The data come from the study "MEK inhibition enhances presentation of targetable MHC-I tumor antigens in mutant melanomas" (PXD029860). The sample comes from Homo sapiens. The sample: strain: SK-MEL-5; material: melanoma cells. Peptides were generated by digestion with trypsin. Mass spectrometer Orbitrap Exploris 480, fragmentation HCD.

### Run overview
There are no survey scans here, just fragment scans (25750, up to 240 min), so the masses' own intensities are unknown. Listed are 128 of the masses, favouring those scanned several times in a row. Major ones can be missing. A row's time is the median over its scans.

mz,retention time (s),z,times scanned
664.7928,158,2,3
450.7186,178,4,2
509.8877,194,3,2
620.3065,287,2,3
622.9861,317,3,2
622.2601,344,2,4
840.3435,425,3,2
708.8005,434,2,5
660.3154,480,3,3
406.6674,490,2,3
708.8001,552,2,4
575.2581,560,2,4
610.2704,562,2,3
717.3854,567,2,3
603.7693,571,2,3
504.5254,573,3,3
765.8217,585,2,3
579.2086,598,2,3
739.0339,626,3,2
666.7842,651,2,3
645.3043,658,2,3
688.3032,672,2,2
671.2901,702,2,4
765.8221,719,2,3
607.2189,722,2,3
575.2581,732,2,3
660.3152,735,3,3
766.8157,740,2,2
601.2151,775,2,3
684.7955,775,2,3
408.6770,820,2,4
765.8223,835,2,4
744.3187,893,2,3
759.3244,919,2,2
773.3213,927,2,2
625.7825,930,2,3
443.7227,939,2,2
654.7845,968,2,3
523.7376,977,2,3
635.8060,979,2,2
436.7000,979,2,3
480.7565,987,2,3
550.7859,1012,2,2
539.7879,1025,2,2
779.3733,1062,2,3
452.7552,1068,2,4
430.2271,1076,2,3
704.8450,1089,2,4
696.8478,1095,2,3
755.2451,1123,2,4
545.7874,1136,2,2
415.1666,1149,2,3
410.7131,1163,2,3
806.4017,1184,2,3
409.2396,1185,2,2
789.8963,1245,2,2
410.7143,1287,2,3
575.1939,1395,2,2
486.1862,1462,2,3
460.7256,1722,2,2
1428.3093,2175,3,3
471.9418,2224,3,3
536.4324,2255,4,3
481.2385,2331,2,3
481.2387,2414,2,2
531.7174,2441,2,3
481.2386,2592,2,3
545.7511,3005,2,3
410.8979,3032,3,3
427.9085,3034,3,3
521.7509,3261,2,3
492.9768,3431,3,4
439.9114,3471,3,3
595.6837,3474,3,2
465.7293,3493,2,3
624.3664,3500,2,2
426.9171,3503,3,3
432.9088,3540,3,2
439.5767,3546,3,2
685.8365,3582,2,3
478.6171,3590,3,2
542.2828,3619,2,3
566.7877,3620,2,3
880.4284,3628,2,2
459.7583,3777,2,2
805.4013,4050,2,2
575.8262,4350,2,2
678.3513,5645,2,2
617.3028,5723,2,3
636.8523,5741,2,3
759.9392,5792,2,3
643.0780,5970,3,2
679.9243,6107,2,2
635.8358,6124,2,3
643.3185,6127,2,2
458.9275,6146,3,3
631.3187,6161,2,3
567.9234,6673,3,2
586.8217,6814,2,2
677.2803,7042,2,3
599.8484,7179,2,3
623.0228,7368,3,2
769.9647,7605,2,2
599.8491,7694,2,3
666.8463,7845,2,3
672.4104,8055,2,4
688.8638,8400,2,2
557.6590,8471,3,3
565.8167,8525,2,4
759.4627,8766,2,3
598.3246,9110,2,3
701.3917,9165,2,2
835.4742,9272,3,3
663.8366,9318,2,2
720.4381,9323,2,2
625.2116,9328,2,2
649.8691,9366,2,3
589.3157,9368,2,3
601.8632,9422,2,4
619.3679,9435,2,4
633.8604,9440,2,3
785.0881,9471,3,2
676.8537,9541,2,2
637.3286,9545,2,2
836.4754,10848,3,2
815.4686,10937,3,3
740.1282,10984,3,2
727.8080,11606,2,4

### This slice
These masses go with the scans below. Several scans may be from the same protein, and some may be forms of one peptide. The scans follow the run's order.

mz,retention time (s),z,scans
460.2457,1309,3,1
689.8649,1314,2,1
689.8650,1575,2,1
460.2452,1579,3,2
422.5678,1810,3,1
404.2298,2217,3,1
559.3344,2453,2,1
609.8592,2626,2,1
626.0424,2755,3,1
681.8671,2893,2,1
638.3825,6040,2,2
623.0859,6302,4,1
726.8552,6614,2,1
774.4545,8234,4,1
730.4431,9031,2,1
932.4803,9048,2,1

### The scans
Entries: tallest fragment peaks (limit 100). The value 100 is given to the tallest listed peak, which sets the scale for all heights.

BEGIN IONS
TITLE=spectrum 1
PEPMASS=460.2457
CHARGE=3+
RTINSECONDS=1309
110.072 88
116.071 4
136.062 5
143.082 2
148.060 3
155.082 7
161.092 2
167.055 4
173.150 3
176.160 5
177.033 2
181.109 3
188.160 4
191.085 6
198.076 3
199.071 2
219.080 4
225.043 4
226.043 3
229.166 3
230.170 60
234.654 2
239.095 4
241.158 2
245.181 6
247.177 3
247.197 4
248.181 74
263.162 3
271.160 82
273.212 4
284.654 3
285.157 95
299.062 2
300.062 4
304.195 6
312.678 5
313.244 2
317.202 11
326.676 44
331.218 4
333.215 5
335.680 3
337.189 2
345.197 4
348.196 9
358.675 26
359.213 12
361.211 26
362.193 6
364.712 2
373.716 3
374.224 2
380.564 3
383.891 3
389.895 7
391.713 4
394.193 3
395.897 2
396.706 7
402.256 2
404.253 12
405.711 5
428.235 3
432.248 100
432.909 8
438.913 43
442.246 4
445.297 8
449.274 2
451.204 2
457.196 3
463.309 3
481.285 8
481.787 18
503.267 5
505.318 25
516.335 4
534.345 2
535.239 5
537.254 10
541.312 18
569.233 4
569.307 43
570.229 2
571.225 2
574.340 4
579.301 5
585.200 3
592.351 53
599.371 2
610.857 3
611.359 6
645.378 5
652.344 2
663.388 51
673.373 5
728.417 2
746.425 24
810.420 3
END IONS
Proposed sequence: (+229.16)-MAHM(+15.99)ASK(+229.16)E (confident, 99%)
Labelled peaks: y1 +E at 148.060; y2 +K(+229.16) at 505.318; y3 +S at 592.351; y4 +A at 663.388; y5 +M(+15.99) at 810.420; y5++ at 405.711; b1 +(+229.16)-M at 361.211; b2 +A at 432.248; b3 +H at 569.307; b3++ at 285.157; b4++ +M(+15.99) at 358.675; b5++ +A at 394.193; y3-H2O at 574.340; y4-H2O at 645.378; y5-CH4SO at 746.425; y5-CH4SO++ at 373.716; y5-H2O++ at 396.706; b4-CH4SO at 652.344; a1 at 333.215; a2 at 404.253; a3 at 541.312; prec-CH4SO+++ at 438.913; internal M(+15.99)A-CO at 191.085; internal M(+15.99)A at 219.080; internal SK(+229.16) at 445.297; internal ASK(+229.16) at 516.335; Imm-H at 110.072; intact tag at 230.170

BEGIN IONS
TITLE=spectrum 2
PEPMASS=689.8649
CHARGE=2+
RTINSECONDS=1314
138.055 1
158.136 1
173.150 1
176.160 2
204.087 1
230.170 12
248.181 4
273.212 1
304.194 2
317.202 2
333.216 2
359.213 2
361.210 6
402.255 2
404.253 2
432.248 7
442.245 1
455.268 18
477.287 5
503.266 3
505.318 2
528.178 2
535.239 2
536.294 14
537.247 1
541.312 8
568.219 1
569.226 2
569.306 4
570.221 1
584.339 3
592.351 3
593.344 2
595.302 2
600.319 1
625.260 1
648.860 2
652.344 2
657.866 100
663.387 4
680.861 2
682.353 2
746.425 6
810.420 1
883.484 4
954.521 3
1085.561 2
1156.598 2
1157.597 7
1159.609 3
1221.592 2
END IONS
The same neutral mass as scan 1, in a different charge state and at about the same time. Shared peaks include scan 1's b1, b2, b3, y2, y3, y4 and y5.
Proposed sequence: (+229.16)-MAHM(+15.99)ASK(+229.16)E (probable, 90%)
Labelled peaks: y2 +K(+229.16)E at 505.318; y3 +S at 592.351; y4 +A at 663.387; y5 +M(+15.99) at 810.420; b1 +(+229.16)-M at 361.210; b2 +A at 432.248; b3 +H at 569.306; y5-CH4SO at 746.425; y6-CH4SO at 883.484; y7-CH4SO at 954.521; b4-CH4SO at 652.344; a1 at 333.216; a2 at 404.253; a3 at 541.312; prec-CH4SO++ at 657.866; prec-H2O++ at 680.861; intact tag at 230.170

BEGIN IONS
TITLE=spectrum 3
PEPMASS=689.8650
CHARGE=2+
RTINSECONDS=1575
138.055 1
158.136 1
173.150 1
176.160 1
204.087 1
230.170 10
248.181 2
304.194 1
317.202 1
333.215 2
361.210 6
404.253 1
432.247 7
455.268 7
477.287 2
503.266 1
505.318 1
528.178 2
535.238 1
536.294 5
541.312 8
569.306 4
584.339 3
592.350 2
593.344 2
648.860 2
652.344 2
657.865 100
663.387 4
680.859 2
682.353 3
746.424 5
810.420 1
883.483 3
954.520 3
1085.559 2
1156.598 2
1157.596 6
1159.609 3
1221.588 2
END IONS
Same neutral mass as scan 1, in a different charge state, but 4 min later. Recurring here: scan 1's b1, b2, b3, y2, y3, y4 and y5.
Proposed sequence: (+229.16)-MAHM(+15.99)ASK(+229.16)E (probable, 90%)
Labelled peaks: y2 +K(+229.16)E at 505.318; y3 +S at 592.350; y4 +A at 663.387; y5 +M(+15.99) at 810.420; b1 +(+229.16)-M at 361.210; b2 +A at 432.247; b3 +H at 569.306; y5-CH4SO at 746.424; y6-CH4SO at 883.483; y7-CH4SO at 954.520; b4-CH4SO at 652.344; a1 at 333.215; a2 at 404.253; a3 at 541.312; prec-CH4SO++ at 657.865; prec-H2O++ at 680.859; intact tag at 230.170

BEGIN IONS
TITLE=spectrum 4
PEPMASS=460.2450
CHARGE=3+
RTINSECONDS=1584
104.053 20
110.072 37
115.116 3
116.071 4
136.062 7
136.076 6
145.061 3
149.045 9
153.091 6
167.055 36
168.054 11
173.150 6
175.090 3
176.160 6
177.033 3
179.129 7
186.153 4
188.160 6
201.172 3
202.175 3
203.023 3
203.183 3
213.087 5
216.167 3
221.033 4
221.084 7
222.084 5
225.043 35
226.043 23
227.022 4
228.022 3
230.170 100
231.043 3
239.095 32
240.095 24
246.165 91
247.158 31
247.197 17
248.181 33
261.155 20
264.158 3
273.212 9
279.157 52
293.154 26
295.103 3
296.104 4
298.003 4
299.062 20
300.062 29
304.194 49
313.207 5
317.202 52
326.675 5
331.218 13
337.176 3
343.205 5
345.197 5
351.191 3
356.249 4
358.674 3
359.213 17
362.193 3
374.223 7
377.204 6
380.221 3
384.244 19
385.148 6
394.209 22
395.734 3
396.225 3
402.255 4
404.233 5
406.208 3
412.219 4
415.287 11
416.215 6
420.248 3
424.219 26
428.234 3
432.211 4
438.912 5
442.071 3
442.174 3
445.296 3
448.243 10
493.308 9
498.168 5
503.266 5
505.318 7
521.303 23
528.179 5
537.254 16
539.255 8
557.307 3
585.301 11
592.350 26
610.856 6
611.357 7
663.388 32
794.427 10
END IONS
The same neutral mass as scan 2, in a different charge state, but 5 min later. A modification may sit on another residue here, which would move the fragments between the two sites. The peaks in common include that scan's y2, y3 and y4.
Proposed sequence: (+229.16)-M(+15.99)AHMASK(+229.16)E (possible, 60%); other (possible, 40%)
Labelled peaks: y2 +K(+229.16)E at 505.318; y3 +S at 592.350; y4 +A at 663.388; y5 +M at 794.427; b1 +(+229.16)-M(+15.99) at 377.204; b2 +A at 448.243; b3 +H at 585.301; b3++ at 293.154; b4++ +M at 358.674; b2-CH4SO at 384.244; b3-CH4SO at 521.303; a2 at 420.248; a3 at 557.307; prec-CH4SO+++ at 438.912; Imm-M at 104.053; Imm-H at 110.072; intact tag at 230.170

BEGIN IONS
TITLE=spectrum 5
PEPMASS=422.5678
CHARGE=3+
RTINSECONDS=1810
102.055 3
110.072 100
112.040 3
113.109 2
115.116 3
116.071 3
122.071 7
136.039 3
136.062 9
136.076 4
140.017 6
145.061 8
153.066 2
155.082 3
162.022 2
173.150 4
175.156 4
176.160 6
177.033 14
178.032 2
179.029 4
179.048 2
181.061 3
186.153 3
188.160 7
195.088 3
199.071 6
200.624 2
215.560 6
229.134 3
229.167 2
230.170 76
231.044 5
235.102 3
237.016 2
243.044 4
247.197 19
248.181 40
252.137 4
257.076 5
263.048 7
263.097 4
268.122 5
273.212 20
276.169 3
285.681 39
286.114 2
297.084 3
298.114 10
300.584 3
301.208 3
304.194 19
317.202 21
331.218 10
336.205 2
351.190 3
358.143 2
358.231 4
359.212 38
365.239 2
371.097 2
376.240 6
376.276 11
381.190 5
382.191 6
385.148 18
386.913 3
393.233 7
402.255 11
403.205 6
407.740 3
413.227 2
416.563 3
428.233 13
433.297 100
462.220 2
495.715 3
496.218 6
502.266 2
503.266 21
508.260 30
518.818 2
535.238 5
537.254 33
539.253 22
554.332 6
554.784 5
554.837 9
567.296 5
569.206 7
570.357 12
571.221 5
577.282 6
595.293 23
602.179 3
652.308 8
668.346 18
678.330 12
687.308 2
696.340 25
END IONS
Proposed sequence: (+229.16)-YDSTHGK(+229.16) (confident, 98%)
Labelled peaks: y1 +K(+229.16) at 376.276; y2 +G at 433.297; y3 +H at 570.357; y3++ at 285.681; y4++ +T at 336.205; b1 +(+229.16)-Y at 393.233; b2 +D at 508.260; b3 +S at 595.293; b4 +T at 696.340; y6-H2O++ at 428.233; b3-H2O at 577.282; b4-H2O at 678.330; a1 at 365.239; a3 at 567.296; a4 at 668.346; prec-H2O+++ at 416.563; Imm-H at 110.072; Imm-Y at 136.076; intact tag at 230.170

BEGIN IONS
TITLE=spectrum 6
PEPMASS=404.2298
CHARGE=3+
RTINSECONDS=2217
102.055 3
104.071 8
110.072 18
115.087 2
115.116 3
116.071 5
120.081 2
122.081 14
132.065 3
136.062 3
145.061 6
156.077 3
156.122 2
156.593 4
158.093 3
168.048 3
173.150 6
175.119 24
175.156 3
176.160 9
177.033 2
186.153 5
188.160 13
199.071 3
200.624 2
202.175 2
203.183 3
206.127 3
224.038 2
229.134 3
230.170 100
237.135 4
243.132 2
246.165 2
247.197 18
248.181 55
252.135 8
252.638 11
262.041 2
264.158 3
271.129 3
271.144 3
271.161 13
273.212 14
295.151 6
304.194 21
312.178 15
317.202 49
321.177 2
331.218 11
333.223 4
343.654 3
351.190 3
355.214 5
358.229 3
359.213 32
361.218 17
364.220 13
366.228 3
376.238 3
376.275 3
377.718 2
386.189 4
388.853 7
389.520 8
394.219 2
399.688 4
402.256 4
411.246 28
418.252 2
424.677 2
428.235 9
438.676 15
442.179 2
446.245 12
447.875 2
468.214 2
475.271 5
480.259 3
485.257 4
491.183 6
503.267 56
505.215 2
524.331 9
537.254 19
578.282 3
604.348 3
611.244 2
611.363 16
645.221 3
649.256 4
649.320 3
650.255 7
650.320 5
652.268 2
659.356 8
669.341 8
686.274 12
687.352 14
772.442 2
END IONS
Proposed sequence: (+229.16)-ESGPSIVHR (confident, 99%)
Labelled peaks: y1 +R at 175.119; y2 +H at 312.178; y2++ at 156.593; y3 +V at 411.246; y3++ at 206.127; y4 +I at 524.331; y5 +S at 611.363; b1 +(+229.16)-E at 359.213; b2 +S at 446.245; b3 +G at 503.267; b5 +PS at 687.352; y1-NH3 at 158.093; y2-NH3 at 295.151; y3-NH3 at 394.219; b2-H2O at 428.235; b3-H2O at 485.257; b5-H2O at 669.341; a1 at 331.218; a2 at 418.252; a3 at 475.271; a5 at 659.356; Imm-E at 102.055; Imm-H at 110.072; intact tag at 230.170

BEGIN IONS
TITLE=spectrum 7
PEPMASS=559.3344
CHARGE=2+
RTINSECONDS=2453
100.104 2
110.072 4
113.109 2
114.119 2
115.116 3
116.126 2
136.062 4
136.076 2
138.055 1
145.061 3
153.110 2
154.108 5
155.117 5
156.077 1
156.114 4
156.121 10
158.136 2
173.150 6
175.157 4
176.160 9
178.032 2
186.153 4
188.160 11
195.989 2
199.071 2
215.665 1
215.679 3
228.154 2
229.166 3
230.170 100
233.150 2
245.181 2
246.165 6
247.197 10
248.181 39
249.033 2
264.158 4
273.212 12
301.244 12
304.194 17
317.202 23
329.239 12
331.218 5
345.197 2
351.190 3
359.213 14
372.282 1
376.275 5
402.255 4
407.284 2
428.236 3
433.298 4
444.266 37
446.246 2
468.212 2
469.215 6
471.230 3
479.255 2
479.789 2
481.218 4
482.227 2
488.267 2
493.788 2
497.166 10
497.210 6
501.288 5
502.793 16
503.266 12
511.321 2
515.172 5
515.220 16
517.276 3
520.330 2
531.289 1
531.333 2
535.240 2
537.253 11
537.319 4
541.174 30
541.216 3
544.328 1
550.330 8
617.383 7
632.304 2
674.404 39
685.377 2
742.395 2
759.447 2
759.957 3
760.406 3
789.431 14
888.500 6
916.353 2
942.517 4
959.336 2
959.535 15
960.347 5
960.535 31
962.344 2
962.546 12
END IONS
Proposed sequence: (+229.16)-VDGPSGK(+229.16) (confident, 99%)
Labelled peaks: y1 +K(+229.16) at 376.275; y2 +G at 433.298; y3 +S at 520.330; y4 +P at 617.383; y5 +G at 674.404; y6 +D at 789.431; b1 +(+229.16)-V at 329.239; b2 +D at 444.266; b3 +G at 501.288; b5 +PS at 685.377; b6 +G at 742.395; a1 at 301.244; prec-H2O++ at 550.330; intact tag at 230.170

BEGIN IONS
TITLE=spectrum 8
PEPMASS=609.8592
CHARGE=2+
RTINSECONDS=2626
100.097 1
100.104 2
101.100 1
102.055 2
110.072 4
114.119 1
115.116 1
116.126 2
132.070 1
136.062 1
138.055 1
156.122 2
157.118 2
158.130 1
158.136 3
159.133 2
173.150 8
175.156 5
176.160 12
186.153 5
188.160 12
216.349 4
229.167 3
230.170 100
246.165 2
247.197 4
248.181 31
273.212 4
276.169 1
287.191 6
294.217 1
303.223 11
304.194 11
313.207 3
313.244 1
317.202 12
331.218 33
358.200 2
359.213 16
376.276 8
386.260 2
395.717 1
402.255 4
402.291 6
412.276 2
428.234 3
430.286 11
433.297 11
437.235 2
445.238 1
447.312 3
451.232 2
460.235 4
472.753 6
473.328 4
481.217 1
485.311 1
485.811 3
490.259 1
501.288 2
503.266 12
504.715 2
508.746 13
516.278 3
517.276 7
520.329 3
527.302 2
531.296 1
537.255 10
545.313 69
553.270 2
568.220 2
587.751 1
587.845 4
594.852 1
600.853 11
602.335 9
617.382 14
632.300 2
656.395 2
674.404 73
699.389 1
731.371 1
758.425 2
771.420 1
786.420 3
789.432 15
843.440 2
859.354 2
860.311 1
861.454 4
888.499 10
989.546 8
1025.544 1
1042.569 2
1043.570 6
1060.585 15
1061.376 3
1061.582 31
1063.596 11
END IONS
Against scan 7, the neutral mass is about 101.05 Da heavier. Shared peaks include that scan's y1, y2, y3, y4, y5 and y6. Shifted by that mass: scan 7's b1 to 430.286 (b2 here), b2 to 545.313 (b3 here), b3 to 602.335 (b4 here), b5 to 786.420 (b6 here), b6 to 843.440 (b7 here).
Proposed sequence: (+229.16)-TVDGPSGK(+229.16) (confident, 99%)
Labelled peaks: y1 +K(+229.16) at 376.276; y2 +G at 433.297; y3 +S at 520.329; y4 +P at 617.382; y5 +G at 674.404; y6 +D at 789.432; y7 +V at 888.499; b1 +(+229.16)-T at 331.218; b2 +V at 430.286; b3 +D at 545.313; b4 +G at 602.335; b5 +P at 699.389; b6 +S at 786.420; b7 +G at 843.440; y5-H2O at 656.395; y6-H2O at 771.420; b2-H2O at 412.276; b3-H2O at 527.302; a1 at 303.223; a2 at 402.291; a6 at 758.425; prec-H2O++ at 600.853; intact tag at 230.170

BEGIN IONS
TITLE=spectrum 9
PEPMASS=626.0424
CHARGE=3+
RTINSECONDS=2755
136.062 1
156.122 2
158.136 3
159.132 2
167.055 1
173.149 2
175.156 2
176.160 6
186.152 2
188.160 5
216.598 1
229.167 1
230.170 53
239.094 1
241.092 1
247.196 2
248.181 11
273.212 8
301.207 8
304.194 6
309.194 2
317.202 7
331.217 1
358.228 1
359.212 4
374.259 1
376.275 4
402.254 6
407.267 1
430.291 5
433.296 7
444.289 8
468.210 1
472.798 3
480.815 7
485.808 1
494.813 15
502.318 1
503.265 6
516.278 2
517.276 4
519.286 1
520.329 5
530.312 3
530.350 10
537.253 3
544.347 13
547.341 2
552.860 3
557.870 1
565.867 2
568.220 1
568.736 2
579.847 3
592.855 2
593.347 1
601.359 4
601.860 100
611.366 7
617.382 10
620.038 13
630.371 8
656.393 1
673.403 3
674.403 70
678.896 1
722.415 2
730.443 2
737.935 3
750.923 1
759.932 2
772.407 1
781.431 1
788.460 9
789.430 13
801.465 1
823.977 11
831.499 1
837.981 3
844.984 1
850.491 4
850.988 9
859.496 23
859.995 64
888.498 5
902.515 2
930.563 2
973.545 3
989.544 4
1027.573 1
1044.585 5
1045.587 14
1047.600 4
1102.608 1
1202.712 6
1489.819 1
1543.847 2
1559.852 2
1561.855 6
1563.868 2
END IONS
Against scan 8, this peptide measures about 657.40 Da heavier. The peaks in common include that scan's y1, y2, y3, y4, y5, y6 and y7. Moved by the same mass: that scan's b3 to 1202.712 (b7 here).
Proposed sequence: (+229.16)-ATQK(+229.16)TVDGPSGK(+229.16) (confident, 99%)
Labelled peaks: y1 +K(+229.16) at 376.275; y2 +G at 433.296; y3 +S at 520.329; y4 +P at 617.382; y4++ at 309.194; y5 +G at 674.403; y6 +D at 789.430; y7 +V at 888.498; y8 +T at 989.544; y10++ +QK(+229.16) at 737.935; y11++ +T at 788.460; b1 +(+229.16)-A at 301.207; b2 +T at 402.254; b3 +Q at 530.312; b4++ +K(+229.16) at 444.289; b5++ +T at 494.813; b6++ +V at 544.347; b7 +D at 1202.712; b7++ at 601.860; b8++ +G at 630.371; b9++ +P at 678.896; b10++ +S at 722.415; b11++ +G at 750.923; y5-H2O at 656.393; y6-NH3 at 772.407; b5-H2O++ at 485.808; b7-H2O++ at 592.855; b7-NH3++ at 593.347; a1 at 273.212; a2 at 374.259; a3 at 502.318; prec-H2O+++ at 620.038; internal K(+229.16)TVD at 673.403; intact tag at 230.170

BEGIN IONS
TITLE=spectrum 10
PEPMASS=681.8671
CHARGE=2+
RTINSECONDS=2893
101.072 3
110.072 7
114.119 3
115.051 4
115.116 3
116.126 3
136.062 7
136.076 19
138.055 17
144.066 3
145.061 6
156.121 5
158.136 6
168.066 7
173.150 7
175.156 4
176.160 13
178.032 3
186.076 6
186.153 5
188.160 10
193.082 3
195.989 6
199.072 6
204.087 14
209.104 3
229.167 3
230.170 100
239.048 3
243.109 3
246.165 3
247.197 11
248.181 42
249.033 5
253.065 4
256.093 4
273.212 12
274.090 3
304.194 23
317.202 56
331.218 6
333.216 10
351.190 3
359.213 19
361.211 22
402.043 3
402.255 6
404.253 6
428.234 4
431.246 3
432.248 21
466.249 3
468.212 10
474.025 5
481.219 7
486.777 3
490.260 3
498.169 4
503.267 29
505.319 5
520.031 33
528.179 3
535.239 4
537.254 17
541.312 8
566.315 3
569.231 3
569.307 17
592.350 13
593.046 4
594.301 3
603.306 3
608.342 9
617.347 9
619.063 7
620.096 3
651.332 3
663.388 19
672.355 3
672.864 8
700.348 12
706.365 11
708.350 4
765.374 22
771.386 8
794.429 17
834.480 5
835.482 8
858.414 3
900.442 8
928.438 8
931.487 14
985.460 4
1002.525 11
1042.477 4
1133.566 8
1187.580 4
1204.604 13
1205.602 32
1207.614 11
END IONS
Compared with scan 2, the neutral mass is about 16.00 Da lighter. Shared peaks include that scan's b1, b2, b3, y2, y3 and y4. Shifted by that mass: scan 2's y5 to 794.429.
Proposed sequence: (+229.16)-MAHMASK(+229.16)E (confident, 99%)
Labelled peaks: y2 +K(+229.16)E at 505.319; y3 +S at 592.350; y4 +A at 663.388; y5 +M at 794.429; y6 +H at 931.487; y6++ at 466.249; y7 +A at 1002.525; b1 +(+229.16)-M at 361.211; b2 +A at 432.248; b3 +H at 569.307; b4 +M at 700.348; b5 +A at 771.386; b6 +S at 858.414; b7++ +K(+229.16) at 608.342; a1 at 333.216; a2 at 404.253; a3 at 541.312; a4 at 672.355; prec-H2O++ at 672.864; Imm-H at 110.072; intact tag at 230.170

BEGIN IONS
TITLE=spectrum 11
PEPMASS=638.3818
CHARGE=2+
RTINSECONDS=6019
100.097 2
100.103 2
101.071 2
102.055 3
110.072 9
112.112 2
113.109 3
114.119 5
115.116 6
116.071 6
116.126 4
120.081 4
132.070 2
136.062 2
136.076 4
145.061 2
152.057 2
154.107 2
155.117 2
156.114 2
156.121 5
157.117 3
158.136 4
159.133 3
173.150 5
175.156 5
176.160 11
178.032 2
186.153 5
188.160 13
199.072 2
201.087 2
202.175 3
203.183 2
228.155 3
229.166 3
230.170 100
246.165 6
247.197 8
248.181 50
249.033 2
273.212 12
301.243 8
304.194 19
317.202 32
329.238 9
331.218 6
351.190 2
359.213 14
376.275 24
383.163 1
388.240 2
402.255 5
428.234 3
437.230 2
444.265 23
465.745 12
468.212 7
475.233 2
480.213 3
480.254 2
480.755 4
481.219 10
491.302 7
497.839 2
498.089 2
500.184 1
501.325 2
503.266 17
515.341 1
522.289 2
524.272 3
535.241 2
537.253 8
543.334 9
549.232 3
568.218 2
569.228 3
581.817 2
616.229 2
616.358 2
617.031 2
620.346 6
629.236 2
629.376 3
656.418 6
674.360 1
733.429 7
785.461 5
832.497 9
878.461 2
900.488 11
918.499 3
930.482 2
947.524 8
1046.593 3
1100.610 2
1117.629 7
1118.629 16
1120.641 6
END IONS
Proposed sequence: (+229.16)-VDVLEDK(+229.16) (possible, 50%); (+229.16)-VDVIEDK(+229.16) (possible, 50%)
Labelled peaks for the leading candidate: y1 +K(+229.16) at 376.275; y2 +D at 491.302; y3 +E at 620.346; y4 +L at 733.429; y5 +V at 832.497; y6 +D at 947.524; b1 +(+229.16)-V at 329.238; b2 +D at 444.265; b3 +V at 543.334; b4 +L at 656.418; b5 +E at 785.461; b6 +D at 900.488; a1 at 301.243; a3 at 515.341; prec-H2O++ at 629.376; Imm-E at 102.055; intact tag at 230.170

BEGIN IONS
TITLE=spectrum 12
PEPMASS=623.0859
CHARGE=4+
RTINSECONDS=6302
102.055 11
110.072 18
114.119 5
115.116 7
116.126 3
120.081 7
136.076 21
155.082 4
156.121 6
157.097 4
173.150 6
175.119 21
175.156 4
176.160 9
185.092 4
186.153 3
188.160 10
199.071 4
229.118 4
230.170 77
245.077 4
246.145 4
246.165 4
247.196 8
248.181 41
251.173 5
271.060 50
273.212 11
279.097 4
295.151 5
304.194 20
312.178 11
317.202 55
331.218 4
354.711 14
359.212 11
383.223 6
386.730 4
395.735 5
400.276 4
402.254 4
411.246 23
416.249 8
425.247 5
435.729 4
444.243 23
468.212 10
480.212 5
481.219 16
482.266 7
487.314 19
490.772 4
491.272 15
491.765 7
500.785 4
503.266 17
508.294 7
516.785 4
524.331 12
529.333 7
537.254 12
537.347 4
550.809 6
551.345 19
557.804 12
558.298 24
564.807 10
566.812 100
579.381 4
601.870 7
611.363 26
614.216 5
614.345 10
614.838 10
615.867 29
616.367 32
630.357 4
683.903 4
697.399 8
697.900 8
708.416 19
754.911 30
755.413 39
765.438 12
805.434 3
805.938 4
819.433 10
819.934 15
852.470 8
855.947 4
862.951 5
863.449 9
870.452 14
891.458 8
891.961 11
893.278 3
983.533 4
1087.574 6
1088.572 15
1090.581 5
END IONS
Relative to scan 6, the neutral mass is about 1278.65 Da heavier. Recurring here: that scan's y1, y2, y3, y4 and y5.
Proposed sequence: (+229.16)-WISK(+229.16)QEYDESGPSIVHR (confident, 99%)
Labelled peaks: y1 +R at 175.119; y2 +H at 312.178; y3 +V at 411.246; y4 +I at 524.331; y5 +S at 611.363; y6 +P at 708.416; y6++ at 354.711; y7 +G at 765.438; y7++ at 383.223; y8 +S at 852.470; b1 +(+229.16)-W at 416.249; b2 +I at 529.333; b3 +S at 616.367; b4++ +K(+229.16) at 487.314; b5++ +Q at 551.345; b6++ +E at 615.867; b7++ +Y at 697.399; b8++ +D at 754.911; b9++ +E at 819.433; b10++ +S at 862.951; b11++ +G at 891.458; y2-NH3 at 295.151; Imm-E at 102.055; Imm-H at 110.072; Imm-Y at 136.076; intact tag at 230.170; b7++ M+1 at 697.900; b8++ M+1 at 755.413; b9++ M+1 at 819.934; b10++ M+1 at 863.449; b11++ M+1 at 891.961

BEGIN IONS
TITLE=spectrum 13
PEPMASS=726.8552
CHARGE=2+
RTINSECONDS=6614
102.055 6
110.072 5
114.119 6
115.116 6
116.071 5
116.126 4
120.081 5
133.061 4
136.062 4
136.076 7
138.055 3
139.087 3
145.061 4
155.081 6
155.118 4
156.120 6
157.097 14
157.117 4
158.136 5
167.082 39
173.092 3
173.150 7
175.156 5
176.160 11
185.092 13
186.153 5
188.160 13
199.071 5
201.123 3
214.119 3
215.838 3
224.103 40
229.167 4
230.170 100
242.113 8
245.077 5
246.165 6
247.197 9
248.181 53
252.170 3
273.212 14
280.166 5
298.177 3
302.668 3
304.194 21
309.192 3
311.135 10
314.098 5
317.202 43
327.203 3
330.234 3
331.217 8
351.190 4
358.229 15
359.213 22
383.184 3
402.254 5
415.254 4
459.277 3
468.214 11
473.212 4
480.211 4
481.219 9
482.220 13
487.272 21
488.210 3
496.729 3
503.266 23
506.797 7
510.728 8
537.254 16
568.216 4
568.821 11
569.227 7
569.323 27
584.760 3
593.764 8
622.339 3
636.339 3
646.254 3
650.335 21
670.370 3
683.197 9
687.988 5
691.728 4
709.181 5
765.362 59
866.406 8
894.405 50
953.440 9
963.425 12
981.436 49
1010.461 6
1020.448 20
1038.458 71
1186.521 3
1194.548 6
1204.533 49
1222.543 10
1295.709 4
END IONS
Proposed sequence: (+229.16)-QEYDESGPSIV (confident, 99%)
Labelled peaks: y4 at 415.254; b1 +(+229.16)-Q at 358.229; b2 +E at 487.272; b3 +Y at 650.335; b4 +D at 765.362; b5 +E at 894.405; b6 +S at 981.436; b7 +G at 1038.458; b9 +PS at 1222.543; b6-H2O at 963.425; b7-H2O at 1020.448; b9-H2O at 1204.533; a1 at 330.234; a2 at 459.277; a3 at 622.339; a5 at 866.406; a6 at 953.440; a7 at 1010.461; a9 at 1194.548; internal SGP-H2O at 224.103; internal SGP at 242.113; internal PSI-H2O at 280.166; internal PSI at 298.177; Imm-E at 102.055; Imm-Y at 136.076; intact tag at 230.170

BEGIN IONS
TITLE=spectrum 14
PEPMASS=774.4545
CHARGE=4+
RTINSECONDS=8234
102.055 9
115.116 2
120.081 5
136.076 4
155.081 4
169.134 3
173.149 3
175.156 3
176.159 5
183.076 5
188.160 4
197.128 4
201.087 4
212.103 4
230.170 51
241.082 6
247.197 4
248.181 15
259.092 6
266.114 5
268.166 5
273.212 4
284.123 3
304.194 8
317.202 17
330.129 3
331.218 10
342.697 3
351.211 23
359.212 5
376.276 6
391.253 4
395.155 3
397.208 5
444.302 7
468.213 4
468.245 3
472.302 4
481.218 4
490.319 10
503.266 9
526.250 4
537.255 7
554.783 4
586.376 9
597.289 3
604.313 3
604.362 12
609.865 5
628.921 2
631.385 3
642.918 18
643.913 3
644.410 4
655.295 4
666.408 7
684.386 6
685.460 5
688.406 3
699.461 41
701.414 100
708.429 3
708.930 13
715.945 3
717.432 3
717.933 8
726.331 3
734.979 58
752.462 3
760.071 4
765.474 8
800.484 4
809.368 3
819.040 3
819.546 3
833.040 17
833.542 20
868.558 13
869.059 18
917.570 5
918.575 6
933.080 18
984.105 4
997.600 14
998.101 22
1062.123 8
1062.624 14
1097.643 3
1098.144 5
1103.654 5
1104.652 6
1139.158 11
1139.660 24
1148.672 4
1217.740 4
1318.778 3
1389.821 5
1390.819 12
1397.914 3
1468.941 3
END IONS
Proposed sequence: (+42.01)-ATLK(+229.16)EK(+229.16)LIAPVAEEEATVPNNK(+229.16) (confident, 99%)
Labelled peaks: y1 +K(+229.16) at 376.276; y2 +N at 490.319; y3 +N at 604.362; y4 +P at 701.414; y4++ at 351.211; y5 +V at 800.484; b6++ at 586.376; b6+++ at 391.253; b7++ +L at 642.918; b8 +I at 1397.914; b8++ at 699.461; b9 +A at 1468.941; b9++ at 734.979; b11++ +PV at 833.040; b12++ +A at 868.558; b13++ +E at 933.080; b14++ +E at 997.600; b15++ +E at 1062.123; b16++ +A at 1097.643; y4-NH3 at 684.386; y4-NH3++ at 342.697; b17-H2O++ at 1139.158; b17-NH3++ at 1139.660; internal PV-CO at 169.134; internal AE-H2O at 183.076; internal PV at 197.128; internal AE at 201.087; internal PN at 212.103; internal EE-H2O at 241.082; internal EE at 259.092; internal APV at 268.166; internal AEE at 330.129; internal PVAE at 397.208; internal PVAEE at 526.250; internal PVAEEE at 655.295; Imm-E at 102.055; intact tag at 230.170; b11++ M+1 at 833.542; b12++ M+1 at 869.059; b14++ M+1 at 998.101; b15++ M+1 at 1062.624; b16++ M+1 at 1098.144

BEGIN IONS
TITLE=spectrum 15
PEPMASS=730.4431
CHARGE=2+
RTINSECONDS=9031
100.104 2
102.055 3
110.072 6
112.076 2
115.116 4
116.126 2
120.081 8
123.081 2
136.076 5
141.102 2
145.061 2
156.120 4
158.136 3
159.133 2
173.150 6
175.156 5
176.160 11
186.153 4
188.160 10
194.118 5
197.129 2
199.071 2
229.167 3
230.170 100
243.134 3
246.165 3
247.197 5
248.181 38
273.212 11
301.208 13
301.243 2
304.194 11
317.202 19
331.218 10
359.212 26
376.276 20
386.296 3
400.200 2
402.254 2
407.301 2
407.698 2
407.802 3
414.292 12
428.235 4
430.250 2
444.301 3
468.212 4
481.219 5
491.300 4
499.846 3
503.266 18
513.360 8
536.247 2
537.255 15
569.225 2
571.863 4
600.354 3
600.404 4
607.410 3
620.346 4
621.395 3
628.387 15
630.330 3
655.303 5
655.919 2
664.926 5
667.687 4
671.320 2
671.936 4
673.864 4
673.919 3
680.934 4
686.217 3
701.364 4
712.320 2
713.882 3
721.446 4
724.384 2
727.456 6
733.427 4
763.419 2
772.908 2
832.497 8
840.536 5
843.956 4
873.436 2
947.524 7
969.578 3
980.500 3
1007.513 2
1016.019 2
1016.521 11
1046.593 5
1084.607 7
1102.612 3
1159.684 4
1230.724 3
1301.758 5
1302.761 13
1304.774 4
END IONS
Proposed sequence: (+229.16)-ALVDVLEDK(+229.16) (possible, 50%); (+229.16)-ALVDVIEDK(+229.16) (possible, 50%)
Labelled peaks for the leading candidate: y1 +K(+229.16) at 376.276; y2 +D at 491.300; y3 +E at 620.346; y4 +L at 733.427; y5 +V at 832.497; y6 +D at 947.524; y7 +V at 1046.593; y8 +L at 1159.684; b1 +(+229.16)-A at 301.208; b2 +L at 414.292; b3 +V at 513.360; b4 +D at 628.387; b5 +V at 727.456; b6 +L at 840.536; b7 +E at 969.578; b8 +D at 1084.607; a1 at 273.212; a2 at 386.296; Imm-E at 102.055; intact tag at 230.170

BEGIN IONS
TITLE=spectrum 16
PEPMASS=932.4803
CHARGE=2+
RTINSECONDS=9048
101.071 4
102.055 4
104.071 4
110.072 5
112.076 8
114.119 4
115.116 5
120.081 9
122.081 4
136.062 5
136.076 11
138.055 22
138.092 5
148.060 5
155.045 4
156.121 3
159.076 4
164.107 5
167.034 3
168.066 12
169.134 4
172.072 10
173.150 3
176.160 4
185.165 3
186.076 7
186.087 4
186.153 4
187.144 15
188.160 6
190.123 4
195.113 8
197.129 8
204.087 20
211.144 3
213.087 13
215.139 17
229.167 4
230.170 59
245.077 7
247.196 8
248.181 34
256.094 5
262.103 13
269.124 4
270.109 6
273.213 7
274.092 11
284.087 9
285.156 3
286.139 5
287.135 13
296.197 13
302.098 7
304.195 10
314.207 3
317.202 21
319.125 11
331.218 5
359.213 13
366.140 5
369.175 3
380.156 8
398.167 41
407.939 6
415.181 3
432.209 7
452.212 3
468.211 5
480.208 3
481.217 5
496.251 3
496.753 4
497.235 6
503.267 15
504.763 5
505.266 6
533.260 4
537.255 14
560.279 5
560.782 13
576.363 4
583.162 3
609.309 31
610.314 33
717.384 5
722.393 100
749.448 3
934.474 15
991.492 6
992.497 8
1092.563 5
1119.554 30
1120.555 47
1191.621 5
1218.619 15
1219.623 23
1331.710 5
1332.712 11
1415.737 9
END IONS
Proposed sequence: (+229.16)-SYELPDGQVITIGNE (confident, 99%)
Labelled peaks: y1 +E at 148.060; y2 +N at 262.103; y3 +G at 319.125; y4 +I at 432.209; y5 +T at 533.260; b1 +(+229.16)-S at 317.202; b3 +YE at 609.309; b4 +L at 722.393; b6 +PD at 934.474; b7 +G at 991.492; b8 +Q at 1119.554; b9 +V at 1218.619; b10 +I at 1331.710; y2-NH3 at 245.077; y3-NH3 at 302.098; y4-NH3 at 415.181; b11-NH3 at 1415.737; internal PDG at 270.109; internal GQV at 285.156; internal VIT-H2O at 296.197; internal VIT at 314.207; internal PDGQ at 398.167; internal PDGQV at 497.235; Imm-Q at 101.071; Imm-E at 102.055; Imm-Y at 136.076; intact tag at 230.170

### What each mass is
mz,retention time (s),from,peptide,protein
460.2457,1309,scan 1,(+229.16)-MAHM(+15.99)ASK(+229.16)E,GAPDH
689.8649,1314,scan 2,(+229.16)-MAHM(+15.99)ASK(+229.16)E,GAPDH
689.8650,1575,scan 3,(+229.16)-MAHM(+15.99)ASK(+229.16)E,GAPDH
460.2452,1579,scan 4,(+229.16)-M(+15.99)AHMASK(+229.16)E (uncertain),"GAPDH, if the peptide is right"
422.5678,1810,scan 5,(+229.16)-YDSTHGK(+229.16),GAPDH
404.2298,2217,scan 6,(+229.16)-ESGPSIVHR,ACTG1 (or a close relative)
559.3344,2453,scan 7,(+229.16)-VDGPSGK(+229.16),GAPDH
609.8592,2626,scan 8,(+229.16)-TVDGPSGK(+229.16),GAPDH
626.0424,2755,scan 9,(+229.16)-ATQK(+229.16)TVDGPSGK(+229.16),GAPDH
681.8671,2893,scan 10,(+229.16)-MAHMASK(+229.16)E,GAPDH
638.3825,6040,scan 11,(+229.16)-VDVLEDK(+229.16) (I or L uncertain),LDHB (or a close relative)
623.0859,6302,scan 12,(+229.16)-WISK(+229.16)QEYDESGPSIVHR,ACTG1 (or a close relative)
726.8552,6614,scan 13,(+229.16)-QEYDESGPSIV,ACTG1 (or a close relative)
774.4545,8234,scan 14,(+42.01)-ATLK(+229.16)EK(+229.16)LIAPVAEEEATVPNNK(+229.16),LDHB
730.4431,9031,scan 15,(+229.16)-ALVDVLEDK(+229.16) (I or L uncertain),LDHB (or a close relative)
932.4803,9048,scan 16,(+229.16)-SYELPDGQVITIGNE,ACTG1 (or a close relative)

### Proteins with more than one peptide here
- Scans 1, 2, 3, 5, 7, 8, 9 and 10: 5 peptides of Glyceraldehyde-3-phosphate dehydrogenase (GAPDH, P04406). These scans cover residues 49-55, 183-194 and 328-335 of its 335 residues. Scan 4 may belong here too.
- Scans 6, 12, 13 and 16: 4 peptides of Actin, cytoplasmic 2 (ACTG1, P63261). These scans cover residues 239-253 and 356-372 of its 375 residues. Each could also come from a close relative.
- Scans 11, 14 and 15: 3 peptides of L-lactate dehydrogenase B chain (LDHB, P07195). These scans cover residues 2-23 and 50-58 of its 334 residues. 2 of the peptides could also come from a close relative.